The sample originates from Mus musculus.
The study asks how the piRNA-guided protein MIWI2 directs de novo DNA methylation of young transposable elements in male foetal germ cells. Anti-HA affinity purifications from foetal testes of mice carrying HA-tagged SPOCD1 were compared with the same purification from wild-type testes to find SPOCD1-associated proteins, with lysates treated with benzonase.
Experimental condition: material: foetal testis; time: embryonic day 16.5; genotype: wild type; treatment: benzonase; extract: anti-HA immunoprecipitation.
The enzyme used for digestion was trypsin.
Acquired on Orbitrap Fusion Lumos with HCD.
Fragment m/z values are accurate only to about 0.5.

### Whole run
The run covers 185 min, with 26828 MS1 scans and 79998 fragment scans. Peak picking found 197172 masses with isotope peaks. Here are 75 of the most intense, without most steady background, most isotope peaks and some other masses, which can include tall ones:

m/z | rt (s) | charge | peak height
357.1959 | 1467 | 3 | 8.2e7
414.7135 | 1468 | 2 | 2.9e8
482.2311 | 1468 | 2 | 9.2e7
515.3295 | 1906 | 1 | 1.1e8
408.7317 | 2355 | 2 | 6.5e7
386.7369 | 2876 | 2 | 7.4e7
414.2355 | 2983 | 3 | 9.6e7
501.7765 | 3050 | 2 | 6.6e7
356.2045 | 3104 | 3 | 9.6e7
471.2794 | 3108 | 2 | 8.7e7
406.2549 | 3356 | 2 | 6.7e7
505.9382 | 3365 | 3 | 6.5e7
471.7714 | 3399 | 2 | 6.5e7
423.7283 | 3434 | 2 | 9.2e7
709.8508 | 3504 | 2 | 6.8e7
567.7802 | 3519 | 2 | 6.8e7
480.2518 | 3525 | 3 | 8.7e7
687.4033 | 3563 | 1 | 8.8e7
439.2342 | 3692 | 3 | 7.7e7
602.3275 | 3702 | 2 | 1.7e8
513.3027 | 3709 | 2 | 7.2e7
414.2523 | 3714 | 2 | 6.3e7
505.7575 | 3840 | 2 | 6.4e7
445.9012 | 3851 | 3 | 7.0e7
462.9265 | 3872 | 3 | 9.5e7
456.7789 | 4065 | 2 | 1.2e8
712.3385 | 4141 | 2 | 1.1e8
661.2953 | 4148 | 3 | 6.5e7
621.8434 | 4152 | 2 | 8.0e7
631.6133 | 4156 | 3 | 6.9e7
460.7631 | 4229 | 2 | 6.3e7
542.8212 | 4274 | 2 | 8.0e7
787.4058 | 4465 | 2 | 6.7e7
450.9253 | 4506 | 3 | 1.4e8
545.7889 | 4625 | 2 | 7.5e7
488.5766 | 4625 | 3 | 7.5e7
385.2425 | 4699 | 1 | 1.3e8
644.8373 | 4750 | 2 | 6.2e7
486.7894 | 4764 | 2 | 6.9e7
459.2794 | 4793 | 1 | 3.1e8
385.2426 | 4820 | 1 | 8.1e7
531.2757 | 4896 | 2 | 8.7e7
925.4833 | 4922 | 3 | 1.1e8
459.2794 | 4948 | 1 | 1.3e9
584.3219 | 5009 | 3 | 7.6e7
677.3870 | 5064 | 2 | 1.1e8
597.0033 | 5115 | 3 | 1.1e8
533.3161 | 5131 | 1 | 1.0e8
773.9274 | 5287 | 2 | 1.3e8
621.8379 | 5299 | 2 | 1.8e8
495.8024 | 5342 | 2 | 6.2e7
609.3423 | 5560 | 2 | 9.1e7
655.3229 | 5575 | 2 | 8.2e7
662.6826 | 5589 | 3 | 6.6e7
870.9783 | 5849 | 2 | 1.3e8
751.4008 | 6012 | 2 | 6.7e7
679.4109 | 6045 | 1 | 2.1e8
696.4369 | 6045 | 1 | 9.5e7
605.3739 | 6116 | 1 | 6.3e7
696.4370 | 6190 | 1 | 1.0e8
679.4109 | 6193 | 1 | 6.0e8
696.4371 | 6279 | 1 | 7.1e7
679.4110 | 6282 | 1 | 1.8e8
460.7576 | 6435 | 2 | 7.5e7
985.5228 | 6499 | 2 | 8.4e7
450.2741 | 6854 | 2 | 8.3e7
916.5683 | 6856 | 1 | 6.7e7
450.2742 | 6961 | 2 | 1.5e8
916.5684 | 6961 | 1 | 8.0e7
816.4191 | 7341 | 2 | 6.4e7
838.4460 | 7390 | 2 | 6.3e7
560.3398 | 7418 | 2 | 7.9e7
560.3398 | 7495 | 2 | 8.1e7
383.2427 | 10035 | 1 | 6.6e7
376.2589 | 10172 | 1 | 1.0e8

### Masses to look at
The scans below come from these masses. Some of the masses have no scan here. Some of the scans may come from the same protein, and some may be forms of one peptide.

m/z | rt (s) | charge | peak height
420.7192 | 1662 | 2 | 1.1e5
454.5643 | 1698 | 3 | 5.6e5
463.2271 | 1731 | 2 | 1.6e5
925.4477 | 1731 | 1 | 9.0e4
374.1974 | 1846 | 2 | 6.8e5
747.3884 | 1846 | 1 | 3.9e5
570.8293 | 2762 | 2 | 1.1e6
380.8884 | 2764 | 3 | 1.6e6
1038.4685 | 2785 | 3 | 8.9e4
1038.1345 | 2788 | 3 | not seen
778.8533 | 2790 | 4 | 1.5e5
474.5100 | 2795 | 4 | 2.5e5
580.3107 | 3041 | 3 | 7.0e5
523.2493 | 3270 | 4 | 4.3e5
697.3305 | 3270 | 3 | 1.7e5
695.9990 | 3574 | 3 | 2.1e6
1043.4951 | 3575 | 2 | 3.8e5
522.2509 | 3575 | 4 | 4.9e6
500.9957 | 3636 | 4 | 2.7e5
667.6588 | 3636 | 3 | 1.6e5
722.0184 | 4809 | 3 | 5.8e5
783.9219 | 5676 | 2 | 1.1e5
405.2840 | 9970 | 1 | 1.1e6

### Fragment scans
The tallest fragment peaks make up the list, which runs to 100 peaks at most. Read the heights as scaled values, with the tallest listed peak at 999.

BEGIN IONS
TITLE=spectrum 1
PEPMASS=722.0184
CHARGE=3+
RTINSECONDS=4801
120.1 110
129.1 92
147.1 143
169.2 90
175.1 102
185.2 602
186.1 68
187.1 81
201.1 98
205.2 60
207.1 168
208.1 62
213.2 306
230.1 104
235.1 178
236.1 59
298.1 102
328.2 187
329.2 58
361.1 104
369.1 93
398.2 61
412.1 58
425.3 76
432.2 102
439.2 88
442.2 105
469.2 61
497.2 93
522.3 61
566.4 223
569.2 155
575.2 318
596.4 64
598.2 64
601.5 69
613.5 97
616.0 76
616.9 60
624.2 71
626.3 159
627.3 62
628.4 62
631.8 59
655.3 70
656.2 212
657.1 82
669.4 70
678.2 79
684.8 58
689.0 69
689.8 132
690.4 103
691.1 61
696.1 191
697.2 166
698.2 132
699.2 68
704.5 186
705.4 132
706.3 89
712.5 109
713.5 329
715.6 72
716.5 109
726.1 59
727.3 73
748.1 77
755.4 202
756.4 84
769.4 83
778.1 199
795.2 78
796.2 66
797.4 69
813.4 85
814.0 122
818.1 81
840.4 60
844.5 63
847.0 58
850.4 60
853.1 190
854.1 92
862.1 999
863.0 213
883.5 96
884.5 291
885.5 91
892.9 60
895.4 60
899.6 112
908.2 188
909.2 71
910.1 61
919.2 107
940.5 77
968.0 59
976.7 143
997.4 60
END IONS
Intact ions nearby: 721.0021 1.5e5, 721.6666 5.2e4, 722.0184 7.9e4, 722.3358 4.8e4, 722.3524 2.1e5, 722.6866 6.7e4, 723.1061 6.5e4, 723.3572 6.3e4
Top candidate: VIDNPAEAQSAALEEGHAWR
Estimated confidence: firm, 99%
Protein: Growth factor receptor-bound protein 10 (Grb10, Q60760)
Explained peaks: y16++ at 862.1, a2+ at 185.2, y13++ at 713.5, y16+++ or b12-H2O++ at 575.2, b2+ at 213.2, y7+ at 884.5, y6+ at 755.4, y14++ at 778.1, b3+ at 328.2, y5+ at 626.3, y4+ at 569.2, y18++ at 976.7, y17++ at 919.2, b4+ at 442.2, y2+ at 361.1, y1+ at 175.1, y3+ at 432.2, y7+ isotope at 885.5, y15++ at 813.4, y6+ isotope at 756.4, y5+ isotope at 627.3, b5-NH3+ at 522.3, y8+ at 997.4

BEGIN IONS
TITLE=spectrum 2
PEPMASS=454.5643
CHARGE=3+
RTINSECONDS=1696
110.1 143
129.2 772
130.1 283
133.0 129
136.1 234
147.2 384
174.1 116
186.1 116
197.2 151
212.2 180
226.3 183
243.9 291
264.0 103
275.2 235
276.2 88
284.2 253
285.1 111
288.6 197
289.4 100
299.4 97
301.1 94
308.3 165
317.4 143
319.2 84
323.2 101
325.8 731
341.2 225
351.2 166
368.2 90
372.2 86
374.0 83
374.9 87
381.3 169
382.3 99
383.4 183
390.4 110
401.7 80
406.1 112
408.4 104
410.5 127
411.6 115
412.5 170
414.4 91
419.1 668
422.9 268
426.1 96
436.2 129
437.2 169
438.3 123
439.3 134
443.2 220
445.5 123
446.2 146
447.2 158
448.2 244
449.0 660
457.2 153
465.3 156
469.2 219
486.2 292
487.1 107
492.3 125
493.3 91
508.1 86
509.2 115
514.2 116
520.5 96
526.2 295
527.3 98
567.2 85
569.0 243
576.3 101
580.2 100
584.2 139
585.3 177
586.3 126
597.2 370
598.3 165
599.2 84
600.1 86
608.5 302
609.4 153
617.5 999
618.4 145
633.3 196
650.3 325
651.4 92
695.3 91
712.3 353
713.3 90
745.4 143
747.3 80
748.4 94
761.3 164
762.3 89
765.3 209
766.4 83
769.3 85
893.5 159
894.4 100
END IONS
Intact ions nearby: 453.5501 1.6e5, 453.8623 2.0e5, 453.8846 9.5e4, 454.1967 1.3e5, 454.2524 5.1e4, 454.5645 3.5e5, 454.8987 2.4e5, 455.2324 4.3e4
Top candidate: KPNEGADGQW[Trp->Kynurenin]KK
Estimated confidence: good, 90%
Protein: SERPINE1 mRNA-binding protein 1 (Serbp1, Q9CY58)
Explained peaks: y11++ at 617.5, y1-H2O+ at 129.2, y5++ at 325.8, y7++ at 419.1, y1+ at 147.2, b6+ at 597.2, b7+ at 712.3, y5+ at 650.3, b11++ at 608.5, b5+ at 526.2, y10++ at 569.0, y2+ at 275.2, b4+ at 469.2, y6+ at 765.3, y5-NH3+ at 633.3, y6++ at 383.4, b6+ isotope at 598.3, y8+ at 893.5, y8++ or y3-H2O+ at 447.2, y3+ at 465.3, b5-NH3+ at 509.2, y4-NH3+ at 576.3, y8+ isotope at 894.4, b5+ isotope at 527.3, b6++ at 299.4, y5+ isotope at 651.4, b7+ isotope at 713.3, b8+ at 769.3, y6+ isotope at 766.4

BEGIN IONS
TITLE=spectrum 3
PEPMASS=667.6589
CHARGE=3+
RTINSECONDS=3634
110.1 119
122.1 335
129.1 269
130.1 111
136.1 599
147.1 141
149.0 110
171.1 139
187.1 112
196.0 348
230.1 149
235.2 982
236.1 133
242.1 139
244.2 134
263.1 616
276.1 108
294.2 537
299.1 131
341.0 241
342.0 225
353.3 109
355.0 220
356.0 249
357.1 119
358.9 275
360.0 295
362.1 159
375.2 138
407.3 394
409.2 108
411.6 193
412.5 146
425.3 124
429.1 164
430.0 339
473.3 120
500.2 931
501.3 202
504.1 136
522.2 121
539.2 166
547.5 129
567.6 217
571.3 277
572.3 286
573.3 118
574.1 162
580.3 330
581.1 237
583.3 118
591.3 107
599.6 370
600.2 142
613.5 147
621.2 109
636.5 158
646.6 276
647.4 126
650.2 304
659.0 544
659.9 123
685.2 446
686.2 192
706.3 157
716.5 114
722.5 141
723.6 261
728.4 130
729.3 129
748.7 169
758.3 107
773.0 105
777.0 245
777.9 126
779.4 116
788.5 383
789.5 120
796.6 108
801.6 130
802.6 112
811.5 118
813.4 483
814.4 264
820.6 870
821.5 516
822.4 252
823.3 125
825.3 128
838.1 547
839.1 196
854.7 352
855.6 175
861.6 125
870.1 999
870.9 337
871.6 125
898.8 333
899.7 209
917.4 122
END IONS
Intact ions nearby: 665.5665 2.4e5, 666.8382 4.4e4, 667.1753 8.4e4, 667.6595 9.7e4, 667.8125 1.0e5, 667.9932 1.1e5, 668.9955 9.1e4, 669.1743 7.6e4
Top candidate: YVVSGSKDETIHIYDM[Oxidation]K
Estimated confidence: firm, 99%
Protein: p21-activated protein kinase-interacting protein 1 (Pak1ip1, Q9DCE5)
Explained peaks: y15++ at 870.1, a2+ at 235.2, y14++ at 820.6, b2+ at 263.1, imm. Y at 136.1, b12++ at 659.0, y2+ at 294.2, y5+ at 685.2, b15++ at 854.7, y15+++ at 580.3, y4+ at 572.3, y13++ at 777.0, y5+ isotope at 686.2, y12++ at 748.7, b3+ at 362.1, y1+ at 147.1, imm. H at 110.1, y4+ isotope at 573.3, y9++ at 583.3, y3+ at 409.2

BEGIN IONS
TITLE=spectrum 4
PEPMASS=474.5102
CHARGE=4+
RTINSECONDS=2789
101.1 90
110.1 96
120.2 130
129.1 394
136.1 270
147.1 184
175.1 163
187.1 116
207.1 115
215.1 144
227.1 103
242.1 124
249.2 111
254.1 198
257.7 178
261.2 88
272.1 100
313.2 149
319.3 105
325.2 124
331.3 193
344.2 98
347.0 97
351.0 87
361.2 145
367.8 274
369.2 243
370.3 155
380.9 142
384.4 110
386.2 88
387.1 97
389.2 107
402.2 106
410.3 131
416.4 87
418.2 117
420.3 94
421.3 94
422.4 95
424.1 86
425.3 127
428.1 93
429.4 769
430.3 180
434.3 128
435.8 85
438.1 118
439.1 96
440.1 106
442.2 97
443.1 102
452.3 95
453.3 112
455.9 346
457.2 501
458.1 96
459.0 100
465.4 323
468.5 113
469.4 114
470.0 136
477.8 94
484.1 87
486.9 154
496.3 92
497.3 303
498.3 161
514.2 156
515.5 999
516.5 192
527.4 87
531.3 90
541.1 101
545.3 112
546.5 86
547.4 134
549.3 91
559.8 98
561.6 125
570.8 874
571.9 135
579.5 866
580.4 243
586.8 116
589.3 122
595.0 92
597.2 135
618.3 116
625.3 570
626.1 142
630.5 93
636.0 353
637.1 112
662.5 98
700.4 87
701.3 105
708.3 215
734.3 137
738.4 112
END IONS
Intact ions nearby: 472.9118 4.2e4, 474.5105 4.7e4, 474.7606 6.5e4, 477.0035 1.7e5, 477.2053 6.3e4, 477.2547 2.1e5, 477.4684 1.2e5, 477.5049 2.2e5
Top candidate: RPDQQLQGDGKLIDRR
Estimated confidence: firm, 99%
Protein: SERPINE1 mRNA-binding protein 1 (Serbp1, Q9CY58)
Explained peaks: y9++ at 515.5, y10++ at 579.5, y7++ at 429.4, b5+ at 625.3, a1+ at 129.1, y11++ at 636.0, b4+ at 497.3, b3+ at 369.2, b2+ at 254.1, y2+ at 331.3, y1+ at 175.1, y8++ at 486.9, b5+ isotope at 626.1, b6+ at 738.4

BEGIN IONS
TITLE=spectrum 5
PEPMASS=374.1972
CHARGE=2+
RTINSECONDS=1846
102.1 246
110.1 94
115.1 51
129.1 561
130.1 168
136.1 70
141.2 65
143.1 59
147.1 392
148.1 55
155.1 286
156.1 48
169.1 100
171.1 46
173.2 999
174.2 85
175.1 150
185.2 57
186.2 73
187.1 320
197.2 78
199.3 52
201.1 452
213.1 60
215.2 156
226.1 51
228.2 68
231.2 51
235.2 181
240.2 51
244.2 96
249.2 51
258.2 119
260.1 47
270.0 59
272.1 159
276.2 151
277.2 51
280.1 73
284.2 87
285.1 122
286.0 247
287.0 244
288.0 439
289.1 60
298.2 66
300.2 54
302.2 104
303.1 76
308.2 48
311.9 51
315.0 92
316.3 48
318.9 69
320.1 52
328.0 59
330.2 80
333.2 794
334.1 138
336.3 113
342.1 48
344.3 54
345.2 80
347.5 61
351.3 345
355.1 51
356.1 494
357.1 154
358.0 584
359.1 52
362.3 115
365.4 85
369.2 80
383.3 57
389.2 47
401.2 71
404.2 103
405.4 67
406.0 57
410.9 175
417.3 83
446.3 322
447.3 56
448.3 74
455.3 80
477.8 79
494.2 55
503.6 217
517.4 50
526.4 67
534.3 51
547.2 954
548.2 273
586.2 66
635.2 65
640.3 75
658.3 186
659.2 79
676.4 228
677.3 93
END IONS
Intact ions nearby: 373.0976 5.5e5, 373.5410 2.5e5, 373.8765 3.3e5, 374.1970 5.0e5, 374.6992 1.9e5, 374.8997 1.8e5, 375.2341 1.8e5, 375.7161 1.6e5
Top candidate: AETIGEK
Estimated confidence: firm, 99%
Protein: High mobility group protein HMGI-C (Hmga2, P52927)
Explained peaks: a2+ at 173.2, y5+ at 547.2, y3+ at 333.2, y1-H2O+ at 129.1, b2+ at 201.1, y1+ at 147.1, y4+ at 446.3, y5+ isotope at 548.2, y6+ at 676.4, y2+ at 276.2, y2-H2O+ at 258.2, b3+ at 302.2, y6+ isotope at 677.3, b3-H2O+ at 284.2, precursor-H2O++ at 365.4, y4+ isotope at 447.3

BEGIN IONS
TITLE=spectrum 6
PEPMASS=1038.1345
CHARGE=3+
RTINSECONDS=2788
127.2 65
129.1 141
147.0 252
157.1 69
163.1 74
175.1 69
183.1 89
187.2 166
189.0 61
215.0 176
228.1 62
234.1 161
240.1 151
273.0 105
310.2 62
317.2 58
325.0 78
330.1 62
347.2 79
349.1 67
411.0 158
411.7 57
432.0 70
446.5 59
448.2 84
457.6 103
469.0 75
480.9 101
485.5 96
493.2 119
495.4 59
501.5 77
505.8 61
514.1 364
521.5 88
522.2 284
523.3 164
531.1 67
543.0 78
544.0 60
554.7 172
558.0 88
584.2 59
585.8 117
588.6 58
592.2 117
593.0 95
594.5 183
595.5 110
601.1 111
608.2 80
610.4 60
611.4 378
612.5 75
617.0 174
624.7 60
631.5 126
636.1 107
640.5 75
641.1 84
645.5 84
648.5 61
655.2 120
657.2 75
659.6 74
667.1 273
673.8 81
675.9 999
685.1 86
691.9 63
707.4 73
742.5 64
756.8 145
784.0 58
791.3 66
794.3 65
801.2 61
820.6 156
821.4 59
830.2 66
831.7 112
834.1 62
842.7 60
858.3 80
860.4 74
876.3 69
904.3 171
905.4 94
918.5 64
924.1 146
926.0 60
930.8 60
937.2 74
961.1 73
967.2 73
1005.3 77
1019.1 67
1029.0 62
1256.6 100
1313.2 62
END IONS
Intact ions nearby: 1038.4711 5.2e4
Top candidate: TIEKESGDTVQEETSEPNSEKSDVSGDSK
Estimated confidence: firm, 99%
Protein: p21-activated protein kinase-interacting protein 1 (Pak1ip1, Q9DCE5)
Explained peaks: y1+ at 147.0, b2+ at 215.0, y9-H2O+ at 904.3, y2+ at 234.1, y1-H2O+ at 129.1, y5+ at 493.2, y6+ at 592.2, b5+ at 601.1, y24++ at 1256.6, y9-H2O+ isotope at 905.4, y19+++ at 685.1, b8+ at 860.4, y3++ at 175.1, y3+ at 349.1, y8+ at 794.3, b17++ at 930.8, b5-NH3+ at 584.2

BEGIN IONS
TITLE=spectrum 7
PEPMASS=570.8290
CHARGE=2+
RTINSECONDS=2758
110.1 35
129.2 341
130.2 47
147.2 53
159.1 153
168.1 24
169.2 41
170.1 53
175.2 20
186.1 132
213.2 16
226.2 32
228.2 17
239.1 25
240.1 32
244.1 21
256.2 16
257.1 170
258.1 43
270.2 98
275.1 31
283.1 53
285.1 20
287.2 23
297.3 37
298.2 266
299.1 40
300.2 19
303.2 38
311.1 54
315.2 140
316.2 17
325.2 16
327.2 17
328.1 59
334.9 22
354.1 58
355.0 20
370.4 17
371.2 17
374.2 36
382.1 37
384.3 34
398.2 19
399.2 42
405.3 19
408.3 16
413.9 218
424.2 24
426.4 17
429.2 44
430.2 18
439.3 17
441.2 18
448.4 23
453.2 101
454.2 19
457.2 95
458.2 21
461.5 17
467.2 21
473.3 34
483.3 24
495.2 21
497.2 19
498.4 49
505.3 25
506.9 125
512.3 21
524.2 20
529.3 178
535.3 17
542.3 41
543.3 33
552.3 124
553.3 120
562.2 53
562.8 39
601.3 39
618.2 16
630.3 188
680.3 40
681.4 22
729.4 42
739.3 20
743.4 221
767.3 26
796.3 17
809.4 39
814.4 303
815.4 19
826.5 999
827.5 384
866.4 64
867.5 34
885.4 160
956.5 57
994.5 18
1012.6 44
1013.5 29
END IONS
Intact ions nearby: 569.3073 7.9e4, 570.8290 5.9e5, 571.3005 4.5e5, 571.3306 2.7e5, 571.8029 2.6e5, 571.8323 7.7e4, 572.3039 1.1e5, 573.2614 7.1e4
Top candidate: KWPQQVVQK
Estimated confidence: firm, 99%
Protein: High mobility group protein HMGI-C (Hmga2, P52927)
Explained peaks: y7+ at 826.5, y7+ isotope at 827.5, y1-H2O+ at 129.2, b2-NH3+ at 298.2, y7++ at 413.9, y2-H2O+ at 257.1, imm. W at 159.1, b2+ at 315.2, y8++ at 506.9, b7+ at 866.4, y1+ at 147.2, y8+ at 1012.6, y6+ at 729.4, y5+ at 601.3, b2-H2O+ at 297.3, y3+ at 374.2, y4+ at 473.3, b7+ isotope at 867.5, y2+ at 275.1, y8+ isotope at 1013.5, b6+ at 767.3, a2+ at 287.2

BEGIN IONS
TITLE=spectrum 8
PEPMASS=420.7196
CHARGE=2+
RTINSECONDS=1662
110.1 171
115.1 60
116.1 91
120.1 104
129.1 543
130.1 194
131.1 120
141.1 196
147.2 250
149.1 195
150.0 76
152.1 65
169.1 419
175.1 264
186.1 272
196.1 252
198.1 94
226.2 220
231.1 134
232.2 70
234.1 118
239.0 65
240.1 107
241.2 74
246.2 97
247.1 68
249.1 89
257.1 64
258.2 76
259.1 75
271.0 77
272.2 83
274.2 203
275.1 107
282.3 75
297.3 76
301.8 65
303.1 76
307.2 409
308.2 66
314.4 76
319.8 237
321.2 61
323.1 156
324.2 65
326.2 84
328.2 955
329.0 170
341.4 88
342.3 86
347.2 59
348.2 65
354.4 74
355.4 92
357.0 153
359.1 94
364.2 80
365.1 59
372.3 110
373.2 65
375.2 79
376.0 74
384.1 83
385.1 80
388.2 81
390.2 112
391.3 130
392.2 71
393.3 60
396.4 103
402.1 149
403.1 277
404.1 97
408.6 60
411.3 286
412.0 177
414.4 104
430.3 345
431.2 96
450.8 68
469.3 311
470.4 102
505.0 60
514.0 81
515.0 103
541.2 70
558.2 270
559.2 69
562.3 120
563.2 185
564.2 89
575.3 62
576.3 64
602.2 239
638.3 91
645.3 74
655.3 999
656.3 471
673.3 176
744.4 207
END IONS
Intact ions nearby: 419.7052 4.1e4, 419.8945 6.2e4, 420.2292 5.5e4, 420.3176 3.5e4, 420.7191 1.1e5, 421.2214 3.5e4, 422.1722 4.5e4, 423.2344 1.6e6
Top candidate: GQPQASPR
Estimated confidence: firm, 99%
Protein: Growth factor receptor-bound protein 10 (Grb10, Q60760)
Explained peaks: y6+ at 655.3, y6++ at 328.2, y6+ isotope at 656.3, b2-NH3+ at 169.1, y4+ at 430.3, b2+ at 186.1, y5+ at 558.2, y1+ at 175.1, y4+ isotope at 431.2, y3+ at 359.1, y6-NH3+ or a7+ at 638.3, y2+ at 272.2, y5+ isotope at 559.2

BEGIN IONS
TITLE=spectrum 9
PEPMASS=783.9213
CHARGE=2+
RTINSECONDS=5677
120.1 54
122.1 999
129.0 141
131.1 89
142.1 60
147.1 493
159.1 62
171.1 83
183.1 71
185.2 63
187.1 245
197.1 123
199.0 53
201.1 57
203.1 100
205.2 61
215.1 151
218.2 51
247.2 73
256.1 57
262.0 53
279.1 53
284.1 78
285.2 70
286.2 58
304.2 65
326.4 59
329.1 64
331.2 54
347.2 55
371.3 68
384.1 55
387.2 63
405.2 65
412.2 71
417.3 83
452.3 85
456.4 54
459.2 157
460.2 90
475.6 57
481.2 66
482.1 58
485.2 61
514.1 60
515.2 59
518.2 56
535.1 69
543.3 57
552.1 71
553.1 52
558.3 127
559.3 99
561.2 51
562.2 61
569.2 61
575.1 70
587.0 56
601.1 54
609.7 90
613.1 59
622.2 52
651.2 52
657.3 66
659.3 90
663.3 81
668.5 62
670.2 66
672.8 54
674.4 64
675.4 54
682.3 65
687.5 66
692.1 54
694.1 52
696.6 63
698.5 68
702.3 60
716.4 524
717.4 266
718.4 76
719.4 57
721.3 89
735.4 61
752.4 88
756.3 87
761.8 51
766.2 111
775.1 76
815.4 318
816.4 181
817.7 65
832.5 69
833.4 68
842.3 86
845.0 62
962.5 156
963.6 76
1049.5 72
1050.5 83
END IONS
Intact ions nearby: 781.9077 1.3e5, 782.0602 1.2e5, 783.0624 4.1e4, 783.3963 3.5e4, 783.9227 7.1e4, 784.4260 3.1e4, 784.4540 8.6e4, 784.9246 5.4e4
Top candidate: LTSDTSFVGTVGALAK
Estimated confidence: firm, 99%
Protein: Testis-specific Y-encoded-like protein 5 (Tspyl5, Q69ZB3)
Explained peaks: y8+ at 716.4, y1+ at 147.1, y9+ at 815.4, y8+ isotope at 717.4, a2+ at 187.1, y9+ isotope at 816.4, y5+ at 459.2, y10+ at 962.5, b2+ at 215.1, y1-H2O+ at 129.0, y6+ at 558.3, b2-H2O+ at 197.1, y7+ at 659.3, b7+ at 752.4, b4+ at 417.3, b3-H2O+ at 284.1, y10+ isotope at 963.6, y11+ at 1049.5, y8-H2O+ at 698.5, b5+ at 518.2, y3+ at 331.2, y2+ at 218.2

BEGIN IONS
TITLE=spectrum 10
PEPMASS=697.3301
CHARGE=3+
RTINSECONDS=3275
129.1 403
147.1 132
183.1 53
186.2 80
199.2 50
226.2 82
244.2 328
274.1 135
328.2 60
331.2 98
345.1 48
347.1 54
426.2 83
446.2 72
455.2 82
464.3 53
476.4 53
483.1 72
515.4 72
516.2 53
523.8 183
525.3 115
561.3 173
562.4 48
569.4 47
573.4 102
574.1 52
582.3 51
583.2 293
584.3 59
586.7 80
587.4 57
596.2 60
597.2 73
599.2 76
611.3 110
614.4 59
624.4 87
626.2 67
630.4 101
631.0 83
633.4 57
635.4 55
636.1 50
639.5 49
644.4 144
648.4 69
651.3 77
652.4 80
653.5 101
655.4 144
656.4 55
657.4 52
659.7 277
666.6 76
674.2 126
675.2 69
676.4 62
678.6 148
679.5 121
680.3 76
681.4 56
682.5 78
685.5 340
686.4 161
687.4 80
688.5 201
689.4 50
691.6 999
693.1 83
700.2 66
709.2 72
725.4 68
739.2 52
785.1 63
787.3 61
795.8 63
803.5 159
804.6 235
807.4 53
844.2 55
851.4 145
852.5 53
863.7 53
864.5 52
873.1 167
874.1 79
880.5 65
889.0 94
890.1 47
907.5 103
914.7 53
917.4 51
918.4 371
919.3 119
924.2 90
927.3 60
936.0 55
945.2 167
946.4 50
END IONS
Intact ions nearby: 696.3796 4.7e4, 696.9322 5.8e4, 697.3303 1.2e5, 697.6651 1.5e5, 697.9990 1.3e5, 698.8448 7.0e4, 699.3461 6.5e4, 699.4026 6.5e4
Top candidate: GGSGSHNW[Trp->Kynurenin]GTVKDELTESPK
Estimated confidence: good, 85%
Protein: SERPINE1 mRNA-binding protein 1 (Serbp1, Q9CY58)
Explained peaks: precursor-H2O+++ at 691.6, y1-H2O+ at 129.1, y8+ at 918.4, y2+ at 244.2, y14++ at 804.6, y9++ at 523.8, y5+ at 561.3, y17++ or b10+ at 945.2, y15++ at 873.1, y7+ at 803.5, y19+++ at 678.6, b13++ at 644.4, y1+ at 147.1, y6+ at 674.2, y8+ isotope at 919.3, y10++ at 573.4, y3+ at 331.2, b18++ at 924.2, a6+ at 455.2, y2-H2O+ at 226.2, y12++ at 652.4, b7+ at 597.2, y6+ isotope at 675.2, b8+ at 787.3, b5-H2O+ at 328.2, b9+ at 844.2, y5+ isotope at 562.4

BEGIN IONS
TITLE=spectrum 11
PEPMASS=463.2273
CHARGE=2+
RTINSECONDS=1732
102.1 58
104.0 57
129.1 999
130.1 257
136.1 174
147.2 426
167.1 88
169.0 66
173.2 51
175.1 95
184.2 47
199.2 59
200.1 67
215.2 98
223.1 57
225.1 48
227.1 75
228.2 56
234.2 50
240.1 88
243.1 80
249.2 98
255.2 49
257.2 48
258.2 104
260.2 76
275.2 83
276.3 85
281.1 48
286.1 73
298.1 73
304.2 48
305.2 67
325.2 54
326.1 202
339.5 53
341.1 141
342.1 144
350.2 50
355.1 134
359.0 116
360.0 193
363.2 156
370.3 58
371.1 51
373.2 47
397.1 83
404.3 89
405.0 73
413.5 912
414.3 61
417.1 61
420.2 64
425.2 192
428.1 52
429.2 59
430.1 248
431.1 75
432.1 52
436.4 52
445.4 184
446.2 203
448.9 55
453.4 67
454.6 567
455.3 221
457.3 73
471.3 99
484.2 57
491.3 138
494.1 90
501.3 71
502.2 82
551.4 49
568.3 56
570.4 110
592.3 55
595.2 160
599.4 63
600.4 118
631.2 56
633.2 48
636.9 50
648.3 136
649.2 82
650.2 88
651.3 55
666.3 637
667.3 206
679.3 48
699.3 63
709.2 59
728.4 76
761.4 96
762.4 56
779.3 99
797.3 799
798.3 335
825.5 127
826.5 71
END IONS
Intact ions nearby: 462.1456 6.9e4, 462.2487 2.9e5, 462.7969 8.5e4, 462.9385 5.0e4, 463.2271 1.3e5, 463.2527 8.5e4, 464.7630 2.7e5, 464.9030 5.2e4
Top candidate: KMATMSEK
Estimated confidence: firm, 99%
Protein: p21-activated protein kinase-interacting protein 1 (Pak1ip1, Q9DCE5)
Explained peaks: y1-H2O+ at 129.1, y7+ at 797.3, y6+ at 666.3, precursor-H2O++ at 454.6, y1+ at 147.2, y7+ isotope at 798.3, y6+ isotope at 667.3, y5+ at 595.2, y3+ at 363.2, y6-H2O+ at 648.3, b7+ at 779.3, b7-H2O+ at 761.4, y4+ at 494.1, a4+ at 404.3, b6+ at 650.2, b2-NH3+ at 243.1, b2+ at 260.2, imm. M at 104.0, b7-H2O+ isotope at 762.4, b6-NH3+ at 633.2

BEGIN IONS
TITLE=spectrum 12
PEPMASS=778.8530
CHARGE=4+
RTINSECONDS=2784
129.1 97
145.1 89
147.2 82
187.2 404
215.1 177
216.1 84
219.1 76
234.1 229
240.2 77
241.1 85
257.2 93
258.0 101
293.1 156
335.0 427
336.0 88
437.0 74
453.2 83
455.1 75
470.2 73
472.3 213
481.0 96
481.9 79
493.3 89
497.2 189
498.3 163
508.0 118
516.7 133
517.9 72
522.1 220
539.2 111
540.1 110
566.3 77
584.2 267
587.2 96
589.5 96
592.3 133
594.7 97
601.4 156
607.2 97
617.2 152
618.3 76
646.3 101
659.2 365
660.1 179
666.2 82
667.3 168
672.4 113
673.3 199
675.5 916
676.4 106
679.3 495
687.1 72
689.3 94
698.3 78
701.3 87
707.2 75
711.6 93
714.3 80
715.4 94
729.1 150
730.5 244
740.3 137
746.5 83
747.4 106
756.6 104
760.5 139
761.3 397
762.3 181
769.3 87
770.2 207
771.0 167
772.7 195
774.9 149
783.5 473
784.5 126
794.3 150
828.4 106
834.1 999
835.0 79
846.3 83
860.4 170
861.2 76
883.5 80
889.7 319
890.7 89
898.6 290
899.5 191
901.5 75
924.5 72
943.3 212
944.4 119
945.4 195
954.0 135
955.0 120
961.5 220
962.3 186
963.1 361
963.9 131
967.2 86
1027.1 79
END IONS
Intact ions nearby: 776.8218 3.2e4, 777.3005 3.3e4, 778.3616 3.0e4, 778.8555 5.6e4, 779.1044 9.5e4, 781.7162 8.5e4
Same neutral mass as scan 6, at another charge and at about the same time. The peaks in common include scan 6's b2+, b5+, b8+, y1+, y2+, y5+, y6+ and y8+.
Top candidate: TIEKESGDTVQEETSEPNSEKSDVSGDSK
Estimated confidence: firm, 99%
Protein: p21-activated protein kinase-interacting protein 1 (Pak1ip1, Q9DCE5)
Explained peaks: y16++ at 834.1, y13++ at 675.5, y15++ at 783.5, a2+ at 187.2, b12++ at 659.2, y18++ at 963.1, y17++ at 898.6, y2+ at 234.1, b9+ at 961.5, b4+ at 472.3, b2+ at 215.1, b8+ at 860.4, b5+ at 601.4, y8+ at 794.3, y6+ at 592.3, y1-H2O+ at 129.1, y7-H2O+ at 689.3, y5+ at 493.3, y1+ at 147.2, y19++ at 1027.1, b8+ isotope at 861.2, y7+ at 707.2

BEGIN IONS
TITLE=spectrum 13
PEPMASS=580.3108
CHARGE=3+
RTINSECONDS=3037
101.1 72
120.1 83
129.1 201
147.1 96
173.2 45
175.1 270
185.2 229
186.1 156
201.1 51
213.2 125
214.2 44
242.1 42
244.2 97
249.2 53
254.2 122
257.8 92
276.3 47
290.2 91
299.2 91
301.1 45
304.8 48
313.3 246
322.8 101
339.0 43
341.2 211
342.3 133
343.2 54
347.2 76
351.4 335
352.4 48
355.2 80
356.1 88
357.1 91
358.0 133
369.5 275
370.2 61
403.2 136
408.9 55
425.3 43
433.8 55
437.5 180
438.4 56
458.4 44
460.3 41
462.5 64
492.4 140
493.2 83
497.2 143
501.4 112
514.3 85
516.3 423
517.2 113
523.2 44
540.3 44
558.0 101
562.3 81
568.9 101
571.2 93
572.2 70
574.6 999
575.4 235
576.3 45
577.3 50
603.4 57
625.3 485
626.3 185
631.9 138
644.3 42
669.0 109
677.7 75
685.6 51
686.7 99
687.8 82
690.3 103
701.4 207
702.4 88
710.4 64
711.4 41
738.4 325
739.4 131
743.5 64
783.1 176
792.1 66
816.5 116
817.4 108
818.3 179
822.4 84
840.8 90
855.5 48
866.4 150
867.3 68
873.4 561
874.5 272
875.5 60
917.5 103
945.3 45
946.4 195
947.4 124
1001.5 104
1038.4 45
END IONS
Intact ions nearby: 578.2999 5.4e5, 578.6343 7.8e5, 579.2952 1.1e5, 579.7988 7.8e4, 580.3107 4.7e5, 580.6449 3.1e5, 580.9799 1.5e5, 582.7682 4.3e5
Compared with scan 4, the neutral mass is about 156.10 Da lighter. Shared peaks include that scan's b2+, b4+, b5+, b6+ and y1+. Shifted by that mass, divided by the ion's charge: scan 4's y7++ to 351.4 (y6++ here), y9++ to 437.5 (y8++ here), y10++ to 501.4 (y9++ here), y11++ to 558.0 (y10++ here).
Top candidate: RPDQQLQGDGKLIDR
Estimated confidence: firm, 99%
Protein: SERPINE1 mRNA-binding protein 1 (Serbp1, Q9CY58)
Explained peaks: precursor-H2O+++ at 574.6, y8+ at 873.4, b5+ at 625.3, y4+ at 516.3, y6++ at 351.4, b6+ at 738.4, y8+ isotope at 874.5, y1+ at 175.1, b5++ at 313.3, b3++ at 185.2, a3+ at 341.2, y6+ at 701.4, a1+ at 129.1, b5+ isotope at 626.3, y8++ at 437.5, b14++ or y14-H2O++ at 783.1, b7+ at 866.4, b4+ at 497.2, y3+ at 403.2, b6+ isotope at 739.4, b2+ at 254.2, y7+ at 816.5, y4+ isotope at 517.2, y9++ at 501.4, b12++ at 669.0, y9+ at 1001.5, y5++ at 322.8, y10++ at 558.0, y2+ at 290.2, y6+ isotope at 702.4, b7+ isotope at 867.3, y14++ at 792.1, y13++ at 743.5, a6+ at 710.4, b8++ at 462.5, b7++ at 433.8, b4++ at 249.2, y8-H2O+ at 855.5, b9+ at 1038.4, y5+ at 644.3

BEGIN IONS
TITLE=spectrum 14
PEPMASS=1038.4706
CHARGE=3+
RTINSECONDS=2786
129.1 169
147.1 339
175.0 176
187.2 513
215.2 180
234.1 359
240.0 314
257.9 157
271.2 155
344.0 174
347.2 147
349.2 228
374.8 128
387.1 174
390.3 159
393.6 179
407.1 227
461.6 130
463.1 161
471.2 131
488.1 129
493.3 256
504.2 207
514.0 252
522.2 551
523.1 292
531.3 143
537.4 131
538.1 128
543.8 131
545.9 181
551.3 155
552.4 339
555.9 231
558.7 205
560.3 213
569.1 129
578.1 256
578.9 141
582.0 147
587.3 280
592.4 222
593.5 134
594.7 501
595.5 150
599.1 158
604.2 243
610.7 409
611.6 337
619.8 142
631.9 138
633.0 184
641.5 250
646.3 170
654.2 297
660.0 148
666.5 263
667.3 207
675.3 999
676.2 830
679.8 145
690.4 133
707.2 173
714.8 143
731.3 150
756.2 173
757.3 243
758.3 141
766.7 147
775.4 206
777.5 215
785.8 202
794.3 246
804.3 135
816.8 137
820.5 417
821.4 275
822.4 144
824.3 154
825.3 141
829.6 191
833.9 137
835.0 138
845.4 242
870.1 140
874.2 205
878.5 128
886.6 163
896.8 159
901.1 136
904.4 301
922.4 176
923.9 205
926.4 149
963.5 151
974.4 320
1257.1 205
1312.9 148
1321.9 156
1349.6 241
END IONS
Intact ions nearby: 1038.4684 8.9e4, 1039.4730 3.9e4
Top candidate: TIEKESGDTVQEETSEPNSEKSDVSGDSK as its M+1 isotope
Estimated confidence: good, 90%
Protein: p21-activated protein kinase-interacting protein 1 (Pak1ip1, Q9DCE5)
Explained peaks: y13++ at 675.3, a2+ at 187.2, b11++ at 594.7, y2+ at 234.1, y1+ at 147.1, y9-H2O+ at 904.4, y5+ at 493.3, y8+ at 794.3, y13+ at 1349.6, y3+ at 349.2, y6+ at 592.4, b2+ at 215.2, y9+ at 922.4, y7+ at 707.2, y1-H2O+ at 129.1, y16++ at 833.9

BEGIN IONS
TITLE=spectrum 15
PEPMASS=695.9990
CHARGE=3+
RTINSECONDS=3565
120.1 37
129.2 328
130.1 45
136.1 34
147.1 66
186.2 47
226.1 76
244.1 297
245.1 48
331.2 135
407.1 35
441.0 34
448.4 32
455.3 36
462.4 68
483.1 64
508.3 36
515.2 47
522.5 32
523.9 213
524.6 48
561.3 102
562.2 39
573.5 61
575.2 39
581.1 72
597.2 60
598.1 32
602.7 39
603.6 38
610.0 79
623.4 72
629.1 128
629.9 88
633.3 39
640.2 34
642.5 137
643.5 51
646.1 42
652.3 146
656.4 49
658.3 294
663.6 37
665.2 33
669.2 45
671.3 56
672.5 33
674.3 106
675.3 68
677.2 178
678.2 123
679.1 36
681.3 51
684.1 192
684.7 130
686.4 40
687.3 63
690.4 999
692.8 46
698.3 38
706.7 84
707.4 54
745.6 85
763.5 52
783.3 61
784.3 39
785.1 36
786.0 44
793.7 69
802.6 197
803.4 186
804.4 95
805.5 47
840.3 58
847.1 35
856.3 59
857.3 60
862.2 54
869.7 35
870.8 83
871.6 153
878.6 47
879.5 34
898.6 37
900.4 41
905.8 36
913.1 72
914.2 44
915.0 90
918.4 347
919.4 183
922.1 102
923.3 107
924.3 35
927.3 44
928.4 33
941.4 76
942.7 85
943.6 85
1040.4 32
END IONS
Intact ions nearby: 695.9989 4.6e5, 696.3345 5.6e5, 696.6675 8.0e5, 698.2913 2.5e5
Relative to scan 10, this peptide measures about 3.99 Da lighter. The peaks in common include scan 10's y1+, y2+, y3+, y5+, y6+, y7+, y8+ and y9++. Shifted by that mass, divided by the ion's charge: that scan's b8+ to 783.3, b9+ to 840.3, b13++ to 642.5, b18++ to 922.1, y14++ to 802.6.
Top candidate: GGSGSHNWGTVKDELTESPK
Estimated confidence: firm, 99%
Protein: SERPINE1 mRNA-binding protein 1 (Serbp1, Q9CY58)
Explained peaks: precursor-H2O+++ at 690.4, y8+ at 918.4, y1-H2O+ at 129.2, y2+ at 244.1, y18+++ at 658.3, y9++ at 523.9, y14++ at 802.6, y7+ at 803.4, y8+ isotope at 919.4, y19+++ at 677.2, y12++ or y18-H2O+++ at 652.3, b13++ at 642.5, y3+ at 331.2, y17+++ at 629.1, y6+ at 674.3, b18++ at 922.1, y5+ at 561.3, y7+ isotope at 804.4, y13++ at 745.6, b14++ at 706.7, y15++ at 870.8, y2-H2O+ at 226.1, b10+ at 941.4, y1+ at 147.1, b6+ at 483.1, b8+ at 783.3, b7+ at 597.2, b9+ at 840.3, y6-H2O+ at 656.4, y8-H2O+ at 900.4, b8+ isotope at 784.3, y5+ isotope at 562.2, b11+ at 1040.4

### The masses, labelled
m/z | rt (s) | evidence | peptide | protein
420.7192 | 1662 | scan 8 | GQPQASPR | Grb10
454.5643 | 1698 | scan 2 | KPNEGADGQW[Trp->Kynurenin]KK | Serbp1
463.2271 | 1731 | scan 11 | KMATMSEK | Pak1ip1
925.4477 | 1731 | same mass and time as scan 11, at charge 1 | KMATMSEK | Pak1ip1
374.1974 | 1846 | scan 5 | AETIGEK | Hmga2
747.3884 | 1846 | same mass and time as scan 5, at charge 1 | AETIGEK | Hmga2
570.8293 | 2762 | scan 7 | KWPQQVVQK | Hmga2
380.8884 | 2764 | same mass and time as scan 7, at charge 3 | KWPQQVVQK | Hmga2
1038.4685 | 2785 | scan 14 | TIEKESGDTVQEETSEPNSEKSDVSGDSK as its M+1 isotope | Pak1ip1
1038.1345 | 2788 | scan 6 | TIEKESGDTVQEETSEPNSEKSDVSGDSK | Pak1ip1
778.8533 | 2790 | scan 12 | TIEKESGDTVQEETSEPNSEKSDVSGDSK | Pak1ip1
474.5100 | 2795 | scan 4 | RPDQQLQGDGKLIDRR | Serbp1
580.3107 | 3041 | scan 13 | RPDQQLQGDGKLIDR | Serbp1
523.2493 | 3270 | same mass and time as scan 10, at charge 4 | GGSGSHNW[Trp->Kynurenin]GTVKDELTESPK | Serbp1
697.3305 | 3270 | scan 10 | GGSGSHNW[Trp->Kynurenin]GTVKDELTESPK | Serbp1
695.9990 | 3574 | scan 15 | GGSGSHNWGTVKDELTESPK | Serbp1
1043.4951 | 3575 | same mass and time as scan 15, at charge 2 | GGSGSHNWGTVKDELTESPK | Serbp1
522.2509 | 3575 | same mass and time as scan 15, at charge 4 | GGSGSHNWGTVKDELTESPK | Serbp1
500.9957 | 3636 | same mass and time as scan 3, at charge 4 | YVVSGSKDETIHIYDM[Oxidation]K | Pak1ip1
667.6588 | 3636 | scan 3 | YVVSGSKDETIHIYDM[Oxidation]K | Pak1ip1
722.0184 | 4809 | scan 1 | VIDNPAEAQSAALEEGHAWR | Grb10
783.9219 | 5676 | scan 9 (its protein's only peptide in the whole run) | LTSDTSFVGTVGALAK | Tspyl5 (rests on one peptide)
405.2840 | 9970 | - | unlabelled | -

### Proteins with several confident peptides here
- Scans 1 and 8: 2 peptides of Growth factor receptor-bound protein 10 (Grb10, Q60760). These scans cover residues 45-52 and 471-490 of its 621 residues.
- Scans 2, 4, 10, 13 and 15: 4 peptides of SERPINE1 mRNA-binding protein 1 (Serbp1, Q9CY58). These scans cover residues 112-127, 217-236 and 309-320 of its 407 residues.
- Scans 3, 6, 11, 12 and 14: 3 peptides of p21-activated protein kinase-interacting protein 1 (Pak1ip1, Q9DCE5). These scans cover residues 54-70, 326-354 and 369-376 of its 382 residues.
- Scans 5 and 7: 2 peptides of High mobility group protein HMGI-C (Hmga2, P52927). These scans cover residues 68-74 and 82-90 of its 108 residues.